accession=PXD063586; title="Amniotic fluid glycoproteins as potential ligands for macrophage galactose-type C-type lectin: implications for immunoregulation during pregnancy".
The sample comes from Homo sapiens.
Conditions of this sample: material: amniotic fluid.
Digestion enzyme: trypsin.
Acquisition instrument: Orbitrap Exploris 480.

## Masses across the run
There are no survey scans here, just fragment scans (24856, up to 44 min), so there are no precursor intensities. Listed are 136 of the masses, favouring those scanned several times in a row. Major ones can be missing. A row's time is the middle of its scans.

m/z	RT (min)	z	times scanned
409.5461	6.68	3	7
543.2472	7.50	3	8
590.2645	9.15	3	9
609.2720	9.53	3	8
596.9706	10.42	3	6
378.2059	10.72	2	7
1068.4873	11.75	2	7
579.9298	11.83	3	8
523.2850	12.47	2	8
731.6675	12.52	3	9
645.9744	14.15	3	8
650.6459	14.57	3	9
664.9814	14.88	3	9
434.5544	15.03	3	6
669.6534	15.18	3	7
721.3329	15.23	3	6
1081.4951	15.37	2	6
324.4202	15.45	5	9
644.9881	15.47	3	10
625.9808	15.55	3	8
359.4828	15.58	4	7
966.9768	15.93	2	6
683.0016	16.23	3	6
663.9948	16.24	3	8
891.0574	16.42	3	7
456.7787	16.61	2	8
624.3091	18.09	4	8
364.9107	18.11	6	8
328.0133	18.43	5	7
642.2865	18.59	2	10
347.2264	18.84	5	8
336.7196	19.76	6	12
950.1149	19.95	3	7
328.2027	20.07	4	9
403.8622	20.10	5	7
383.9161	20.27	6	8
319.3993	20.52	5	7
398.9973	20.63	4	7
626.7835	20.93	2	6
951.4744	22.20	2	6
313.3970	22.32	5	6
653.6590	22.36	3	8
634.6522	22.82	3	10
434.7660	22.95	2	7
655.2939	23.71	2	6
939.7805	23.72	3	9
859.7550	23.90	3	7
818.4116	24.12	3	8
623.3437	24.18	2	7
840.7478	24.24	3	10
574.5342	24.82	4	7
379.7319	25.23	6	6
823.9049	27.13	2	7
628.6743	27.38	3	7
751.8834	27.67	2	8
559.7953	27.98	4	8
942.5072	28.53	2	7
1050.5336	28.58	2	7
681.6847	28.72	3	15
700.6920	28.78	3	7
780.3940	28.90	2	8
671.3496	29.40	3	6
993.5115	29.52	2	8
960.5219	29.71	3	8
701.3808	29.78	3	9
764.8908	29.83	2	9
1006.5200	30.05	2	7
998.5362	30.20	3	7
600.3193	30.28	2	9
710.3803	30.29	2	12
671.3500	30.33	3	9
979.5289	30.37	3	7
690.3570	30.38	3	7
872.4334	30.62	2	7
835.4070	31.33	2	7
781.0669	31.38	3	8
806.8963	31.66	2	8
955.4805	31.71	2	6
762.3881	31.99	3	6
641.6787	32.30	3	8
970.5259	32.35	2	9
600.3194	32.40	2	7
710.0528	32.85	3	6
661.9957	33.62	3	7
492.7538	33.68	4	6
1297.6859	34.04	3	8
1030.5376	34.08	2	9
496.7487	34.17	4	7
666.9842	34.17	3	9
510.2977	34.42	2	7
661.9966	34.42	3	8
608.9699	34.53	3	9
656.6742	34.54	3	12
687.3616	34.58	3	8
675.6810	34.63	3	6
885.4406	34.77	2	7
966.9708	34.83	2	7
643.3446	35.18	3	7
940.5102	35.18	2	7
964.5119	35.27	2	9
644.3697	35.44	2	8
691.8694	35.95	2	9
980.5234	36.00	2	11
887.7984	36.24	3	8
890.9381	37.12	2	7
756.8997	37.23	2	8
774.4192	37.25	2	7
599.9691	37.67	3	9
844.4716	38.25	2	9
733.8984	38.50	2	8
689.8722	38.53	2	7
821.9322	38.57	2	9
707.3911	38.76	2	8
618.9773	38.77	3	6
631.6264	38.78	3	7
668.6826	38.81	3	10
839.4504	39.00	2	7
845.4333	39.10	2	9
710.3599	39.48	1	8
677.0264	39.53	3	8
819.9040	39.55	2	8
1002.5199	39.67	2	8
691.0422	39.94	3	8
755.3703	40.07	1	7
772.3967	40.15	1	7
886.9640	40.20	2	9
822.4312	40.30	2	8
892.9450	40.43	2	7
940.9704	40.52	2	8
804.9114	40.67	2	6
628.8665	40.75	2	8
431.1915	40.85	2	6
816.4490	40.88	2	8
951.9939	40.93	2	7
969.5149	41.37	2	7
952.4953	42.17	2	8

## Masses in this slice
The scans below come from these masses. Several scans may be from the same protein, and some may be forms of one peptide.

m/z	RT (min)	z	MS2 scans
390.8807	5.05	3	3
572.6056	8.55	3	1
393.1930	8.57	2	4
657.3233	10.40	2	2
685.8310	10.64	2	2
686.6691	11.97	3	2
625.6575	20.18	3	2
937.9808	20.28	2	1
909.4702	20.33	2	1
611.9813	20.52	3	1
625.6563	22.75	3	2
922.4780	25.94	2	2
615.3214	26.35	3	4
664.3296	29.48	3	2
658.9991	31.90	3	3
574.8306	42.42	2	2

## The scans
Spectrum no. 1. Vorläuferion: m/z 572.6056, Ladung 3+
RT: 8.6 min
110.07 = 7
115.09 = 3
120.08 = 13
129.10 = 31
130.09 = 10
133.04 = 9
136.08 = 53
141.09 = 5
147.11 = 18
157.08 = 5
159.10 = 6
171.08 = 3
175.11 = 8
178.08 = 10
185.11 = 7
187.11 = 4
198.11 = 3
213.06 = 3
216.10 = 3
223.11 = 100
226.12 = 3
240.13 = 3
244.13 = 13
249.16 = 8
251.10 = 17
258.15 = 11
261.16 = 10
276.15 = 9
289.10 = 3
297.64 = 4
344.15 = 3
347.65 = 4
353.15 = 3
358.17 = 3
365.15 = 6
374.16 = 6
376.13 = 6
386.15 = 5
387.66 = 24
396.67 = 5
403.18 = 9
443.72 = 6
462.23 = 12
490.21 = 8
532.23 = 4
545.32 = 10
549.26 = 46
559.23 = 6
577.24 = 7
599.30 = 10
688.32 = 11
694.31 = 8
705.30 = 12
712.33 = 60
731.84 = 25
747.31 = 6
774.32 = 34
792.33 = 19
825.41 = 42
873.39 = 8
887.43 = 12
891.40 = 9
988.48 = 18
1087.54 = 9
Match: NC(cam)KSSQSVLYSSNNK [very likely]
Ions assigned: 223.11 y4-NH3++, 712.33 y6, 136.08 immonium Y, 549.26 y5, 825.41 y7, 774.32 b7-H2O, 387.66 b7-H2O++, 792.33 b7, 244.13 y2-NH3, 705.30 b6, 462.23 y4, 130.09 y1-NH3, 261.16 y2, 403.18 b3, 891.40 b8, 133.04 immonium C(cam), 873.39 b8-H2O, 490.21 b4, 694.31 y6-H2O, 577.24 b5, 559.23 b5-H2O, 386.15 b3-NH3, 396.67 b7++, 353.15 b6++, 358.17 y3-NH3, 344.15 b6-H2O++, 216.10 int. SQ

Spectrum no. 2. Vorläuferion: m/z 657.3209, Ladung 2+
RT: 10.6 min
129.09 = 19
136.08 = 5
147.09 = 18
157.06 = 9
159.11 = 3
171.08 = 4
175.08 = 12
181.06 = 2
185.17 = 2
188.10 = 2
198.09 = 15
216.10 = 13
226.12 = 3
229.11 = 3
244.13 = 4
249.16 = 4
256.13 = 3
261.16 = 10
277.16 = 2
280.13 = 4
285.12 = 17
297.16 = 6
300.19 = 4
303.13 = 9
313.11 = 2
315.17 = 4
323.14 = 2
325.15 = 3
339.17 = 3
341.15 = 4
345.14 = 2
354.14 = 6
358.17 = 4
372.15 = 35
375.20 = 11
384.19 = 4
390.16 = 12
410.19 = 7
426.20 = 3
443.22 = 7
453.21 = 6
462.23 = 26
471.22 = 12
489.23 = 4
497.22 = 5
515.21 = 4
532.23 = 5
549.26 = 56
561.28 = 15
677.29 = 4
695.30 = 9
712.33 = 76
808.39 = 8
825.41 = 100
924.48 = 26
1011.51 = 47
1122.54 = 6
Against scan 1, this peptide measures about 402.17 Da lighter. Recurring here: that scan's y2, y4, y5, y6 and y7. Moved by the same mass: scan 1's b6 to 303.13 (b3 here), b7 to 390.16 (b4 here), b8 to 489.23 (b5 here).
Match: SSQSVLYSSNNK [near certain]
Ions assigned: 825.41 y7, 712.33 y6, 549.26 y5, 1011.51 y9, 372.15 b4-H2O, 462.23 y4, 924.48 y8, 285.12 b3-H2O, 561.28 y10-H2O++, 198.09 int. SQ-H2O, 216.10 int. SQ, 390.16 b4, 471.22 b5-H2O, 375.20 y3, 261.16 y2, 695.30 y6-NH3, 303.13 b3, 157.06 b2-H2O, 808.39 y7-NH3, 297.16 int. QSV-H2O, 1122.54 y10-NH3, 532.23 y5-NH3, 136.08 immonium Y, 358.17 y3-NH3, 300.19 int. SVL, 489.23 b5, 244.13 y2-NH3, 315.17 int. QSV, 277.16 int. LY, 188.10 int. SQ-CO

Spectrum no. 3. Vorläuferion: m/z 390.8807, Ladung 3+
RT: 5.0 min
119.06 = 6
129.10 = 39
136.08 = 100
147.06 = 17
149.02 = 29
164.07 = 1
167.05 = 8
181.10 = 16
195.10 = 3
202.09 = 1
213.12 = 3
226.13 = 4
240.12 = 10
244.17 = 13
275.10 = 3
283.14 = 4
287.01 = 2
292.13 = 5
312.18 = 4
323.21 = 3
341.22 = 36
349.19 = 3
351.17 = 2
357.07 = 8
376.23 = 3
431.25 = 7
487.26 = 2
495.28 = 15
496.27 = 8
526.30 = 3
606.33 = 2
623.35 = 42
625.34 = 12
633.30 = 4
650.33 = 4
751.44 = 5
Match: YQQKPGQPPK [near certain]
Ions assigned: 136.08 immonium Y, 623.35 y6, 129.10 y1-H2O, 341.22 y3, 244.17 y2, 292.13 b2, 751.44 y7, 283.14 int. PGQ, 312.18 y6++, 526.30 y5, 323.21 y3-H2O, 376.23 y7++, 275.10 b2-NH3, 606.33 y6-NH3

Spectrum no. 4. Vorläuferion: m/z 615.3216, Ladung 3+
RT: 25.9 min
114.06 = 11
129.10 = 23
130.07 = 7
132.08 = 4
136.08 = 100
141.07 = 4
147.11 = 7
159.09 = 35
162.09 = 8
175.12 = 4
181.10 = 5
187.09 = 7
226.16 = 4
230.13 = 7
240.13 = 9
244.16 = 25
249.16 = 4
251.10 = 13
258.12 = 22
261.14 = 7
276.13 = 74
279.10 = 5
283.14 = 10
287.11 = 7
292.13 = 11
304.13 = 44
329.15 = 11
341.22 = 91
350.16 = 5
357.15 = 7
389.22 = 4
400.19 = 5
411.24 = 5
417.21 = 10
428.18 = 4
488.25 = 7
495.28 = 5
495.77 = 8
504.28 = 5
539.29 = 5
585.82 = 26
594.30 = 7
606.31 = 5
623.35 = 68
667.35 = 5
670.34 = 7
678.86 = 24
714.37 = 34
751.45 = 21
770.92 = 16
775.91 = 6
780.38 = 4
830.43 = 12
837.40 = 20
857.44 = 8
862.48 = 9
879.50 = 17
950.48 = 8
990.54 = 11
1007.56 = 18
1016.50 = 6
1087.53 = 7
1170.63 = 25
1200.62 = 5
Compared with scan 3, the neutral mass is about 673.32 Da heavier. The peaks in common include that scan's y2, y3, y6 and y7.
Match: (+26)-NYLAWYQQKPGQPPK [likely]
Ions assigned: 136.08 immonium Y, 341.22 y3, 276.13 a2, 623.35 y6, 304.13 b2, 159.09 immonium W, 714.37 y12++, 585.82 y10++, 244.16 y2, 1170.63 y10, 678.86 y11++, 258.12 int. AW, 751.45 y7, 837.40 b6, 1007.56 y9, 879.50 y8, 770.92 y13++, 292.13 int. YQ, 990.54 y9-NH3, 283.14 int. PGQ, 417.21 b3, 862.48 y8-NH3, 495.77 y9-NH3++, 488.25 b4, 230.13 int. AW-CO, 670.34 y11-NH3++, 411.24 int. QKPG, 504.28 y9++, 400.19 b3-NH3, 226.16 y2-H2O, 141.07 b1, 389.22 a3

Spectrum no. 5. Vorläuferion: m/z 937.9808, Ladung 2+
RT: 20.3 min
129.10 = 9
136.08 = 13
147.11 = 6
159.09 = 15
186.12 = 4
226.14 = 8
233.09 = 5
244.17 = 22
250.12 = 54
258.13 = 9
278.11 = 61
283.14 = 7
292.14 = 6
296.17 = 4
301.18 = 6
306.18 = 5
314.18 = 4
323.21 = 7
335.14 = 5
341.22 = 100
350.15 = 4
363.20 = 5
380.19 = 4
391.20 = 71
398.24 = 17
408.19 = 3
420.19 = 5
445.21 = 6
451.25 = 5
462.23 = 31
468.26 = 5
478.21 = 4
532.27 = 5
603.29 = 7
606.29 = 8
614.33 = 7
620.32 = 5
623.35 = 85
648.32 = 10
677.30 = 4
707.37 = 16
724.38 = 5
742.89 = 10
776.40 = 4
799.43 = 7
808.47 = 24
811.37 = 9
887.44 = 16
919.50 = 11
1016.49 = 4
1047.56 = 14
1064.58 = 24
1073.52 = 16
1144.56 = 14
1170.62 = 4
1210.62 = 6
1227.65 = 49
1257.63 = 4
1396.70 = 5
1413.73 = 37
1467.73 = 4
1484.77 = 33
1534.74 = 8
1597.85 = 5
Relative to scan 3, this peptide measures about 704.33 Da heavier. The peaks in common include that scan's y2, y3 and y6.
Match: NYLAWYQQK(cam)PGQPPK [very likely]
Ions assigned: 341.22 y3, 623.35 y6, 391.20 b3, 278.11 b2, 250.12 a2, 1227.65 y10, 1413.73 y11, 1484.77 y12, 462.23 b4, 808.47 y7, 1064.58 y9, 244.17 y2, 707.37 y11++, 159.09 immonium W, 1047.56 y9-NH3, 136.08 immonium Y, 919.50 y8-NH3, 742.89 y12++, 648.32 b5, 811.37 b6, 1534.74 b12, 799.43 y13++, 614.33 y10++, 323.21 y3-H2O, 283.14 int. PGQ, 147.11 y1, 445.21 b4-NH3, 1210.62 y10-NH3, 363.20 a3, 1597.85 y13, 468.26 int. QK(cam)PG, 420.19 int. YQQ, 1396.70 y11-NH3, 620.32 a5, 1467.73 y12-NH3, 478.21 int. WYQ, 380.19 int. PGQP, 314.18 int. QK(cam), 350.15 int. WY

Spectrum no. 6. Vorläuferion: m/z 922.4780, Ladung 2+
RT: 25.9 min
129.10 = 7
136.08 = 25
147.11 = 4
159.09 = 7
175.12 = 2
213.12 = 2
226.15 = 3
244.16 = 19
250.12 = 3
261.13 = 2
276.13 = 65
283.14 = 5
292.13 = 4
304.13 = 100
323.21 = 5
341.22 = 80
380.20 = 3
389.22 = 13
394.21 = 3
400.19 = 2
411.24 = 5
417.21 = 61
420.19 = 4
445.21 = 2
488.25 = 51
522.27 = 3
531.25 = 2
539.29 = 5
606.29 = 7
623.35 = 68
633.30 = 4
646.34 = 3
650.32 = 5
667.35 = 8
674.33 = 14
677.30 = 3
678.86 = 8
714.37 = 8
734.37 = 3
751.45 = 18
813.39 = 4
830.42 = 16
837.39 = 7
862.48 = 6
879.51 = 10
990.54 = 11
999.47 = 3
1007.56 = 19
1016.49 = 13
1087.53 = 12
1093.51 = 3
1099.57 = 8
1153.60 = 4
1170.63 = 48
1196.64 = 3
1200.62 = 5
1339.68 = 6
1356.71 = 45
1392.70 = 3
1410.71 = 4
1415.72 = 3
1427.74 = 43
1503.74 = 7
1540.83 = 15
Against scan 5, the neutral mass is about 31.01 Da lighter. The peaks in common include scan 5's y1, y2, y3 and y6. Moved by the same mass: that scan's b12 to 1503.74.
Match: (+26)-NYLAWYQQKPGQPPK [very likely]
Ions assigned: 304.13 b2, 341.22 y3, 623.35 y6, 276.13 a2, 417.21 b3, 488.25 b4, 1170.63 y10, 1356.71 y11, 1427.74 y12, 136.08 immonium Y, 1007.56 y9, 244.16 y2, 751.45 y7, 1540.83 y13, 674.33 b5, 389.22 a3, 990.54 y9-NH3, 879.51 y8, 714.37 y12++, 678.86 y11++, 1503.74 b12, 837.39 b6, 159.09 immonium W, 862.48 y8-NH3, 1339.68 y11-NH3, 283.14 int. PGQ, 411.24 int. QKPG, 323.21 y3-H2O, 1410.71 y12-NH3, 147.11 y1, 420.19 int. YQQ, 1153.60 y10-NH3, 292.13 int. YQ, 1093.51 b8, 226.15 y2-H2O, 646.34 a5, 400.19 b3-NH3

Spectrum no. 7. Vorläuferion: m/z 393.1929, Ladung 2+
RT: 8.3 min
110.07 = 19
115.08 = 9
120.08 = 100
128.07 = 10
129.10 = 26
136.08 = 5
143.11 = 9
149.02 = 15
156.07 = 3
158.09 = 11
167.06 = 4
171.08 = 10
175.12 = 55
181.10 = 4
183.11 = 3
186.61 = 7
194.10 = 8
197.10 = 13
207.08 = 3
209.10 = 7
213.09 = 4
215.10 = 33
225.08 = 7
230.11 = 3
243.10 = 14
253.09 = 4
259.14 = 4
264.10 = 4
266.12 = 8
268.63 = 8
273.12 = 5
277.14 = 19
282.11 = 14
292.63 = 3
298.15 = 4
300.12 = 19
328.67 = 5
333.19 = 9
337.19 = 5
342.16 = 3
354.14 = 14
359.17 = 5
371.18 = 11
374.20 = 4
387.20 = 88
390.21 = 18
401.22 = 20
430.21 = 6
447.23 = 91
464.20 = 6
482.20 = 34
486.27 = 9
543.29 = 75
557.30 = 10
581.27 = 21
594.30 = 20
Match: (+26)-ESGVPDR [likely]
Ions assigned: 387.20 y3, 543.29 y5, 175.12 y1, 215.10 a2, 300.12 b3, 282.11 b3-H2O, 243.10 b2, 158.09 y1-NH3, 128.07 a1, 486.27 y4, 273.12 y2-NH3, 156.07 b1

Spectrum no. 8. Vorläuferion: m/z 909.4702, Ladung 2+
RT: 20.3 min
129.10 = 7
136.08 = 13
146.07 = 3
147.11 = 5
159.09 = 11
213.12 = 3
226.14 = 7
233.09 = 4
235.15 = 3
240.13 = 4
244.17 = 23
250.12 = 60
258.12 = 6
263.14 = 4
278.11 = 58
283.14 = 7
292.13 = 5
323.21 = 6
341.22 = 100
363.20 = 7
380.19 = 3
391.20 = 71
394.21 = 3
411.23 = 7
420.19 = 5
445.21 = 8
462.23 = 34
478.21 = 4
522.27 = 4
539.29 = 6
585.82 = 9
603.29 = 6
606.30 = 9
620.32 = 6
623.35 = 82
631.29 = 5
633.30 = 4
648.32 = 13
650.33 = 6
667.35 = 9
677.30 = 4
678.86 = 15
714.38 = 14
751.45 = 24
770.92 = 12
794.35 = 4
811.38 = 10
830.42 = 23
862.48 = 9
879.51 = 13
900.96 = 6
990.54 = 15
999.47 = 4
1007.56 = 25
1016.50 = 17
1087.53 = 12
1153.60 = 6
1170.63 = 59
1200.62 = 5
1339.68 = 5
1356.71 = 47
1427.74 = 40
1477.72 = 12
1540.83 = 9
Relative to scan 5, this peptide measures about 57.02 Da lighter. The peaks in common include that scan's b3, b4, b5, b6, y1, y2, y3 and y6. Moved by the same mass, divided by the ion's charge: that scan's b12 to 1477.72, y7 to 751.45, y9 to 1007.56, y10 to 1170.63, y10++ to 585.82.
Match: NYLAWYQQKPGQPPK [near certain]
Ions assigned: 341.22 y3, 623.35 y6, 391.20 b3, 250.12 a2, 1170.63 y10, 278.11 b2, 1356.71 y11, 1427.74 y12, 462.23 b4, 1007.56 y9, 751.45 y7, 244.17 y2, 678.86 y11++, 990.54 y9-NH3, 714.38 y12++, 879.51 y8, 136.08 immonium Y, 648.32 b5, 770.92 y13++, 1477.72 b12, 159.09 immonium W, 811.38 b6, 862.48 y8-NH3, 1540.83 y13, 585.82 y10++, 445.21 b4-NH3, 411.23 int. QKPG, 283.14 int. PGQ, 323.21 y3-H2O, 1153.60 y10-NH3, 900.96 p-NH3++, 620.32 a5, 420.19 int. YQQ, 147.11 y1, 631.29 b5-NH3, 1339.68 y11-NH3, 292.13 int. YQ, 794.35 b6-NH3, 478.21 int. WYQ, 380.19 int. PGQP

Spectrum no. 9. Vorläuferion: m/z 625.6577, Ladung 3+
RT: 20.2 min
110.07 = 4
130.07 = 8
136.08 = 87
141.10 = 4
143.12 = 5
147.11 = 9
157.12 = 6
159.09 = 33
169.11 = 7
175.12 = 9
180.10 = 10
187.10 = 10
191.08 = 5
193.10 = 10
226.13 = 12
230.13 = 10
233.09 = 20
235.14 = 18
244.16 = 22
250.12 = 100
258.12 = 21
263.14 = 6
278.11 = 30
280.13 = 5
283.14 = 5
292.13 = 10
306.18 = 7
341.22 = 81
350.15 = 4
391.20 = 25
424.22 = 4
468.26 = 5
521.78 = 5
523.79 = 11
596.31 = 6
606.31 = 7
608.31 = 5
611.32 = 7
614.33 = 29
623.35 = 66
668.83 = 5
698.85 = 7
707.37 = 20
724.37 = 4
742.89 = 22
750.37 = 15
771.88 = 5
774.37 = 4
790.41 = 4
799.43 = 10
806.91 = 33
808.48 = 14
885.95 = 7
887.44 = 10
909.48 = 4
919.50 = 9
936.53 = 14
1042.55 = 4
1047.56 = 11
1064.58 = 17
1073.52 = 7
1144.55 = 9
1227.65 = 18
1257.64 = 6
The same neutral mass as scan 5, at another charge and at about the same time. Shared peaks include that scan's y3, y6, y9, y10, y10++, y11++, y12++ and y13++.
Match: NYLAWYQQK(cam)PGQPPK [likely]
Ions assigned: 250.12 a2, 136.08 immonium Y, 341.22 y3, 623.35 y6, 159.09 immonium W, 278.11 b2, 614.33 y10++, 391.20 b3, 742.89 y12++, 244.16 y2, 258.12 int. AW, 707.37 y11++, 1227.65 y10, 235.14 y4++, 1064.58 y9, 936.53 y8, 1047.56 y9-NH3, 292.13 int. YQ, 799.43 y13++, 230.13 int. AW-CO, 919.50 y8-NH3, 698.85 y11-NH3++, 283.14 int. PGQ, 468.26 int. QK(cam)PG, 350.15 int. WY

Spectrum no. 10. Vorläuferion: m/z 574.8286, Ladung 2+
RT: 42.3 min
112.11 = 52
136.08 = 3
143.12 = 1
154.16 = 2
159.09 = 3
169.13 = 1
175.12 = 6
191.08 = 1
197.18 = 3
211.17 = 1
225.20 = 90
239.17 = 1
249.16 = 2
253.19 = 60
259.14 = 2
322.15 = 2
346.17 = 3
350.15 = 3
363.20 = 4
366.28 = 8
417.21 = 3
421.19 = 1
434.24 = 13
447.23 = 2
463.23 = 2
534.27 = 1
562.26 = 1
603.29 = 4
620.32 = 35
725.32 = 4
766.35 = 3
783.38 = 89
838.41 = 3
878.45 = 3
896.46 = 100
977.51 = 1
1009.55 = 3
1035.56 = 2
Match: (+26)-LLIYWASTR [very likely]
Ions assigned: 896.46 y7, 225.20 a2, 783.38 y6, 253.19 b2, 112.11 a1, 620.32 y5, 434.24 y4, 366.28 b3, 175.12 y1, 363.20 y3, 603.29 y5-NH3, 159.09 immonium W, 878.45 y7-H2O, 136.08 immonium Y, 350.15 int. YW, 766.35 y6-NH3, 346.17 y3-NH3, 417.21 y4-NH3, 1009.55 y8, 463.23 int. IYW, 259.14 y2-NH3, 322.15 int. YW-CO, 421.19 int. YWA, 534.27 int. IYWA

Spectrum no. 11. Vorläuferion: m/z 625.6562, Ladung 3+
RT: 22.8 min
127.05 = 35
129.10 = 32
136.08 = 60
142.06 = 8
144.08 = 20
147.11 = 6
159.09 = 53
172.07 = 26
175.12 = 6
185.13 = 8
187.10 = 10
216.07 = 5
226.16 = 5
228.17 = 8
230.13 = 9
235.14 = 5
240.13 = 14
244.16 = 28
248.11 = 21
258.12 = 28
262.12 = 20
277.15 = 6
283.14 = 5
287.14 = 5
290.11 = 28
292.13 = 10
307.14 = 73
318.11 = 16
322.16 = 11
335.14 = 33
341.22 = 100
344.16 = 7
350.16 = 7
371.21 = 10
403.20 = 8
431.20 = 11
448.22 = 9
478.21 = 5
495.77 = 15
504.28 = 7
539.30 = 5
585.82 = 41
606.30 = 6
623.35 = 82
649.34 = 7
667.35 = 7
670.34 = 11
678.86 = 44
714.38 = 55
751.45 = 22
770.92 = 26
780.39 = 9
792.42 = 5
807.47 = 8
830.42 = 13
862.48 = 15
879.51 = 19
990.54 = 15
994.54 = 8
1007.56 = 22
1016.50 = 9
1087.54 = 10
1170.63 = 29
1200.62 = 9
The same neutral mass as scan 5, at another charge, but 2 min later. A modification may sit on another residue here, which would move the fragments between the two sites. Recurring here: scan 5's y1, y2, y3 and y6.
Match: (cam)-NYLAWYQQKPGQPPK [likely]
Ions assigned: 341.22 y3, 623.35 y6, 307.14 a2, 136.08 immonium Y, 714.38 y12++, 159.09 immonium W, 678.86 y11++, 585.82 y10++, 335.14 b2, 1170.63 y10, 244.16 y2, 258.12 int. AW, 770.92 y13++, 172.07 b1, 751.45 y7, 1007.56 y9, 144.08 a1, 879.51 y8, 318.11 b2-NH3, 990.54 y9-NH3, 495.77 y9-NH3++, 862.48 y8-NH3, 670.34 y11-NH3++, 292.13 int. YQ, 371.21 int. LAW, 230.13 int. AW-CO, 448.22 b3, 185.13 int. LA, 504.28 y9++, 147.11 y1, 226.16 y2-H2O, 235.14 y4++, 283.14 int. PGQ, 478.21 int. WYQ

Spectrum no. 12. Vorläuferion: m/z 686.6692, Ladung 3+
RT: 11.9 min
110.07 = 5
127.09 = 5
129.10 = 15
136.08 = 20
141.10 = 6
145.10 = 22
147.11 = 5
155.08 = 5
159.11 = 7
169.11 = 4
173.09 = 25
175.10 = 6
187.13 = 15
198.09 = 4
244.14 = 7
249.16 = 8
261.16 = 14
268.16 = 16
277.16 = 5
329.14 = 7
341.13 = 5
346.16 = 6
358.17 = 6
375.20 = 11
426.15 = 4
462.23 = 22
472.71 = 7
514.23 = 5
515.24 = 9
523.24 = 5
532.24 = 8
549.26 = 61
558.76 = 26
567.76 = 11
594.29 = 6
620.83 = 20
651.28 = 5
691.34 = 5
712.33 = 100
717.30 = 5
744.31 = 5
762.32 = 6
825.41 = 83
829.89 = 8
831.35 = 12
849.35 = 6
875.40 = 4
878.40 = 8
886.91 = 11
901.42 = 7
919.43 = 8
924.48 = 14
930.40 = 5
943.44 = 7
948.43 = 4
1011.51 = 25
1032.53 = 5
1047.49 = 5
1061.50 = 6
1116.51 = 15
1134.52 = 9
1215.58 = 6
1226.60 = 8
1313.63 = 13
Relative to scan 1, the neutral mass is about 342.19 Da heavier. Recurring here: scan 1's y2, y4, y5, y6 and y7. Moved by the same mass, divided by the ion's charge: scan 1's b5 to 919.43 (b8 here), b6 to 1047.49 (b9 here), b7 to 1134.52 (b10 here), b7++ to 567.76 (b10++ here).
Match: ATINC(cam)K(cam)SSQSVLYSSNNK [very likely]
Ions assigned: 712.33 y6, 825.41 y7, 549.26 y5, 558.76 b10-H2O++, 173.09 b2, 1011.51 y9, 462.23 y4, 145.10 a2, 136.08 immonium Y, 268.16 b3-H2O, 1116.51 b10-H2O, 924.48 y8, 261.16 y2, 1313.63 y12, 375.20 y3, 567.76 b10++, 886.91 y15++, 515.24 b9-H2O++, 1134.52 b10, 829.89 y14++, 1226.60 y11, 919.43 b8, 532.24 y5-NH3, 249.16 int. LY-CO, 878.40 y15-NH3++, 901.42 b8-H2O, 1215.58 b11-H2O, 147.11 y1, 1047.49 b9, 155.08 b2-H2O, 277.16 int. LY

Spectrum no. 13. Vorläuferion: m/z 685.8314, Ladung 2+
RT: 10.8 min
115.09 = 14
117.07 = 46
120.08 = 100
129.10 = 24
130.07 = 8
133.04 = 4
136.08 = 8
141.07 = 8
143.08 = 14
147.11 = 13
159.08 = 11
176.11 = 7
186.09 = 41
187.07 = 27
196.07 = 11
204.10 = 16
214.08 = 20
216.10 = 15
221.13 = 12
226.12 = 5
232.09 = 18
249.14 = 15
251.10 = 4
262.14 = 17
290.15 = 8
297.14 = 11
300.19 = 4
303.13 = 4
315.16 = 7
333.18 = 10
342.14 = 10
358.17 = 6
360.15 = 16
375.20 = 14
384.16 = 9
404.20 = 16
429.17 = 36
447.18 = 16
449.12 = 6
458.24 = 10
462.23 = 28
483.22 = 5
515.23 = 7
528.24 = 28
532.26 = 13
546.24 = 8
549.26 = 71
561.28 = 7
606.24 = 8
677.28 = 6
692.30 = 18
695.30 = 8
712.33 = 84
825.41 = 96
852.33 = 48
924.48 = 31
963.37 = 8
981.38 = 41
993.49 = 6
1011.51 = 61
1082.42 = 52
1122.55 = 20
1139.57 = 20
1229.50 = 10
Relative to scan 2, this peptide measures about 57.02 Da heavier. Recurring here: that scan's y3, y4, y5, y6, y7, y8 and y9. Moved by the same mass: scan 2's b3 to 360.15, b4 to 447.18.
Match: (cam)-SSQSVLYSSNNK [likely]
Ions assigned: 825.41 y7, 712.33 y6, 549.26 y5, 1011.51 y9, 117.07 a1, 429.17 b4-H2O, 924.48 y8, 462.23 y4, 528.24 b5-H2O, 1139.57 y10, 1122.55 y10-NH3, 214.08 b2-H2O, 232.09 b2, 447.18 b4, 404.20 y7-H2O++, 204.10 a2, 360.15 b3, 216.10 int. SQ, 375.20 y3, 147.11 y1, 342.14 b3-H2O, 695.30 y6-NH3, 136.08 immonium Y, 561.28 y10-H2O++, 993.49 y9-H2O, 358.17 y3-NH3, 303.13 int. SQS, 300.19 int. SVL, 251.10 int. YS

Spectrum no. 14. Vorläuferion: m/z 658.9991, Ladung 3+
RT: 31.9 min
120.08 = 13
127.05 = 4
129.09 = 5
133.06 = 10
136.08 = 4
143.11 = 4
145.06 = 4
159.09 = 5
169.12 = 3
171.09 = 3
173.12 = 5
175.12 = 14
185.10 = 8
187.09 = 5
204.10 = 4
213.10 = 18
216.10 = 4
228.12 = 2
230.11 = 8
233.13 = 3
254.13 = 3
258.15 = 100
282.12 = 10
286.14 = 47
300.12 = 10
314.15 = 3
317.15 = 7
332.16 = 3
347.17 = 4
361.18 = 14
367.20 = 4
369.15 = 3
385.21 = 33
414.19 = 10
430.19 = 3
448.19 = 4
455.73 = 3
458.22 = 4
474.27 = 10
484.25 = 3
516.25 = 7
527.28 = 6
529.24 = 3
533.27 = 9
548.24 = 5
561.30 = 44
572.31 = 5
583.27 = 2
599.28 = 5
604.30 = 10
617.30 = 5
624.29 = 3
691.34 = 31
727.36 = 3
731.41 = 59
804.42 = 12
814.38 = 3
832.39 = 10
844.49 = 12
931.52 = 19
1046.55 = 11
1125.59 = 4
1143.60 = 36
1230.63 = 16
Match: GDIVMTQSPDSLAVSLGER [near certain]
Ions assigned: 258.15 a3, 731.41 y7, 286.14 b3, 561.30 y5, 1143.60 y11, 385.21 b4, 931.52 y9, 1230.63 y12, 361.18 y3, 175.12 y1, 844.49 y8, 1046.55 y10, 832.39 b8, 474.27 y4, 300.12 int. SPD, 230.11 int. TQ, 516.25 b5, 317.15 int. TQS, 617.30 b6, 572.31 y11++, 599.28 b6-H2O, 367.20 b4-H2O, 145.06 a2, 1125.59 y11-H2O, 216.10 int. QS, 448.19 int. MTQS, 814.38 b8-H2O, 314.15 int. VMT-H2O, 332.16 int. VMT

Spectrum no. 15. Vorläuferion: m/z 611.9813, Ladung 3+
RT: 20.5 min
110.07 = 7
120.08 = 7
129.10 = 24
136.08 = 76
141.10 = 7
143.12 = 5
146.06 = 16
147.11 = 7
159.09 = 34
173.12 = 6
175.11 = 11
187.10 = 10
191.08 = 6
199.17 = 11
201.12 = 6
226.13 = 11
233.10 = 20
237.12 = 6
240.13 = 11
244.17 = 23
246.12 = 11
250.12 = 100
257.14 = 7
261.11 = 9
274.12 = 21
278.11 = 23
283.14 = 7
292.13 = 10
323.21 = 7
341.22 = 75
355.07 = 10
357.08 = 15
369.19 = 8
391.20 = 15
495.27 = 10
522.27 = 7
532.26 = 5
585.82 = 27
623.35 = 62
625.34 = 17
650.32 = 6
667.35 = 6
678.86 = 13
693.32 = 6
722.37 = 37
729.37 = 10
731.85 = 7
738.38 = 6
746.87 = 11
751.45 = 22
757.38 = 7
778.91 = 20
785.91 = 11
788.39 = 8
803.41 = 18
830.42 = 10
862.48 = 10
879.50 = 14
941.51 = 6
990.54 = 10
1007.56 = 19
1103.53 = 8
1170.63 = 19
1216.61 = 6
Relative to scan 8, this peptide measures about 16.00 Da heavier. Recurring here: that scan's y2, y3, y6, y7, y8, y9, y10 and y10++. Moved by the same mass, divided by the ion's charge: that scan's y12++ to 722.37, y13++ to 778.91.
Match: NYLAW(ox)YQQKPGQPPK [toss-up]
Ions assigned: 250.12 a2, 136.08 immonium Y, 341.22 y3, 623.35 y6, 722.37 y12++, 159.09 immonium W, 585.82 y10++, 278.11 b2, 244.17 y2, 751.45 y7, 274.12 int. AW(ox), 778.91 y13++, 1170.63 y10, 1007.56 y9, 391.20 b3, 879.50 y8, 246.12 int. AW(ox)-CO, 862.48 y8-NH3, 292.13 int. YQ, 990.54 y9-NH3, 147.11 y1, 323.21 y3-H2O, 283.14 int. PGQ

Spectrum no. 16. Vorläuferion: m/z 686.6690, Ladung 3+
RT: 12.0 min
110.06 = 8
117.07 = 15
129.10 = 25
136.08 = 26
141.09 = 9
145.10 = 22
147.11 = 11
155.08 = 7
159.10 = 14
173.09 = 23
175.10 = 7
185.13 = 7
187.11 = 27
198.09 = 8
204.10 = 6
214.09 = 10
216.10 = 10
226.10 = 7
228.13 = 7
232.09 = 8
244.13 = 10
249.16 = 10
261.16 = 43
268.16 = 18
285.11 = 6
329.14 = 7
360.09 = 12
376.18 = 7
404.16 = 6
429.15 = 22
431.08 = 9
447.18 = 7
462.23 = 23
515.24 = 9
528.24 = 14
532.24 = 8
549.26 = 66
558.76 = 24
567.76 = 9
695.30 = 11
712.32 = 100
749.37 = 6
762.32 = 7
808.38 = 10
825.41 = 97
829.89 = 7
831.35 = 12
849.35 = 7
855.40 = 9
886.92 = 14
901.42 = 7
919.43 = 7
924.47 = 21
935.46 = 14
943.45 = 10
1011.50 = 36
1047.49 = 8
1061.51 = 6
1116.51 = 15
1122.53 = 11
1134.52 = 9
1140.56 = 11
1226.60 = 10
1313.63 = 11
Same precursor as scan 12 and at about the same time. Shared peaks include scan 12's y6, y7, y8, y9, y11, y12, y14++ and y15++.
Match: ATINC(cam)K(cam)SSQSVLYSSNNK [very likely]
Ions assigned: 712.32 y6, 825.41 y7, 549.26 y5, 261.16 y2, 1011.50 y9, 136.08 immonium Y, 558.76 b10-H2O++, 173.09 b2, 462.23 y4, 145.10 a2, 924.47 y8, 1116.51 b10-H2O, 886.92 y15++, 1313.63 y12, 695.30 y6-NH3, 1122.53 y10-NH3, 216.10 int. SQ, 1226.60 y11, 244.13 y2-NH3, 808.38 y7-NH3, 943.45 y16++, 567.76 b10++, 515.24 b9-H2O++, 1134.52 b10, 1047.49 b9, 532.24 y5-NH3, 829.89 y14++, 155.08 b2-H2O, 901.42 b8-H2O, 919.43 b8

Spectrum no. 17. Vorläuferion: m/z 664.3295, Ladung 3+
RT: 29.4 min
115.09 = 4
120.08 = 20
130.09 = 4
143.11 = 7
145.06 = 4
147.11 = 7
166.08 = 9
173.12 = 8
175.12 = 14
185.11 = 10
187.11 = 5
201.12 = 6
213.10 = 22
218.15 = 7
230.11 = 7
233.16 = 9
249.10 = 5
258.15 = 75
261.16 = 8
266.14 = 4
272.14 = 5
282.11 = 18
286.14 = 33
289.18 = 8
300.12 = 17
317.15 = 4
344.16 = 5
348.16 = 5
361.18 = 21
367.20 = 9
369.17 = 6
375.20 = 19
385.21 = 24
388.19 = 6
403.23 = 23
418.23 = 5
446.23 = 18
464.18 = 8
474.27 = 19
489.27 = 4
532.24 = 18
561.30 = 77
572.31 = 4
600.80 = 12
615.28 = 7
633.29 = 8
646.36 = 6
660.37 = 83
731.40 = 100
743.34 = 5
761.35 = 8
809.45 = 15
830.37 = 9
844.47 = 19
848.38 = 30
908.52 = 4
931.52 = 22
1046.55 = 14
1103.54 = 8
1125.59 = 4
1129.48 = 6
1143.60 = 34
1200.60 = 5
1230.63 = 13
Relative to scan 14, the neutral mass is about 15.99 Da heavier. Shared peaks include that scan's y4, y5, y7, y9, y10, y11, y11++ and y12. Moved by the same mass: scan 14's b5 to 532.24, b6 to 633.29, b8 to 848.38.
Match: GDIVM(ox)TQSPDSLAVSLGER [near certain]
Ions assigned: 731.40 y7, 660.37 y6, 561.30 y5, 258.15 a3, 1143.60 y11, 286.14 b3, 848.38 b8, 385.21 b4, 931.52 y9, 361.18 y3, 474.27 y4, 532.24 b5, 300.12 int. SPD, 1046.55 y10, 175.12 y1, 1230.63 y12, 367.20 b4-H2O, 830.37 b8-H2O, 761.35 b7, 633.29 b6, 464.18 int. M(ox)TQS, 615.28 b6-H2O, 1129.48 b11-H2O, 201.12 int. SL, 344.16 y3-NH3, 187.11 int. VS, 348.16 int. VM(ox)T, 743.34 b7-H2O, 145.06 a2, 1125.59 y11-H2O, 572.31 y11++, 317.15 int. TQS

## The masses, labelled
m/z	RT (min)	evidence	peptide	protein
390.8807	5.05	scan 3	YQQKPGQPPK	IGKV4-1
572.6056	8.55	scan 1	NC(cam)KSSQSVLYSSNNK	IGKV4-1
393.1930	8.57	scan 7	(+26)-ESGVPDR (uncertain)	IGKV4-1, if the peptide is right
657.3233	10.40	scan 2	SSQSVLYSSNNK	IGKV4-1
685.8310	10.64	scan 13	(cam)-SSQSVLYSSNNK (uncertain)	IGKV4-1, if the peptide is right
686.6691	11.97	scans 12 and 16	ATINC(cam)K(cam)SSQSVLYSSNNK	IGKV4-1
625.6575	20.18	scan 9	NYLAWYQQK(cam)PGQPPK (uncertain)	IGKV4-1, if the peptide is right
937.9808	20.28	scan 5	NYLAWYQQK(cam)PGQPPK	IGKV4-1
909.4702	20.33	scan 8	NYLAWYQQKPGQPPK	IGKV4-1
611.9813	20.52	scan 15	NYLAW(ox)YQQKPGQPPK (uncertain)	IGKV4-1, if the peptide is right
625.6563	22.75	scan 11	(cam)-NYLAWYQQKPGQPPK (uncertain)	IGKV4-1, if the peptide is right
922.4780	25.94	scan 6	(+26)-NYLAWYQQKPGQPPK	IGKV4-1
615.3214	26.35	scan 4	(+26)-NYLAWYQQKPGQPPK (uncertain)	IGKV4-1, if the peptide is right
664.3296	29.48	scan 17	GDIVM(ox)TQSPDSLAVSLGER	IGKV4-1
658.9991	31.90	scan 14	GDIVMTQSPDSLAVSLGER	IGKV4-1
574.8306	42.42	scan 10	(+26)-LLIYWASTR	IGKV4-1

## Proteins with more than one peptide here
- Scans 1, 2, 3, 5, 6, 8, 10, 12, 14, 16 and 17: 7 peptides of Immunoglobulin kappa variable 4-1 (IGKV4-1, P06312). These scans cover residues 20-80 of its 121 residues. Scans 4, 7, 9, 11, 13 and 15 may belong here too.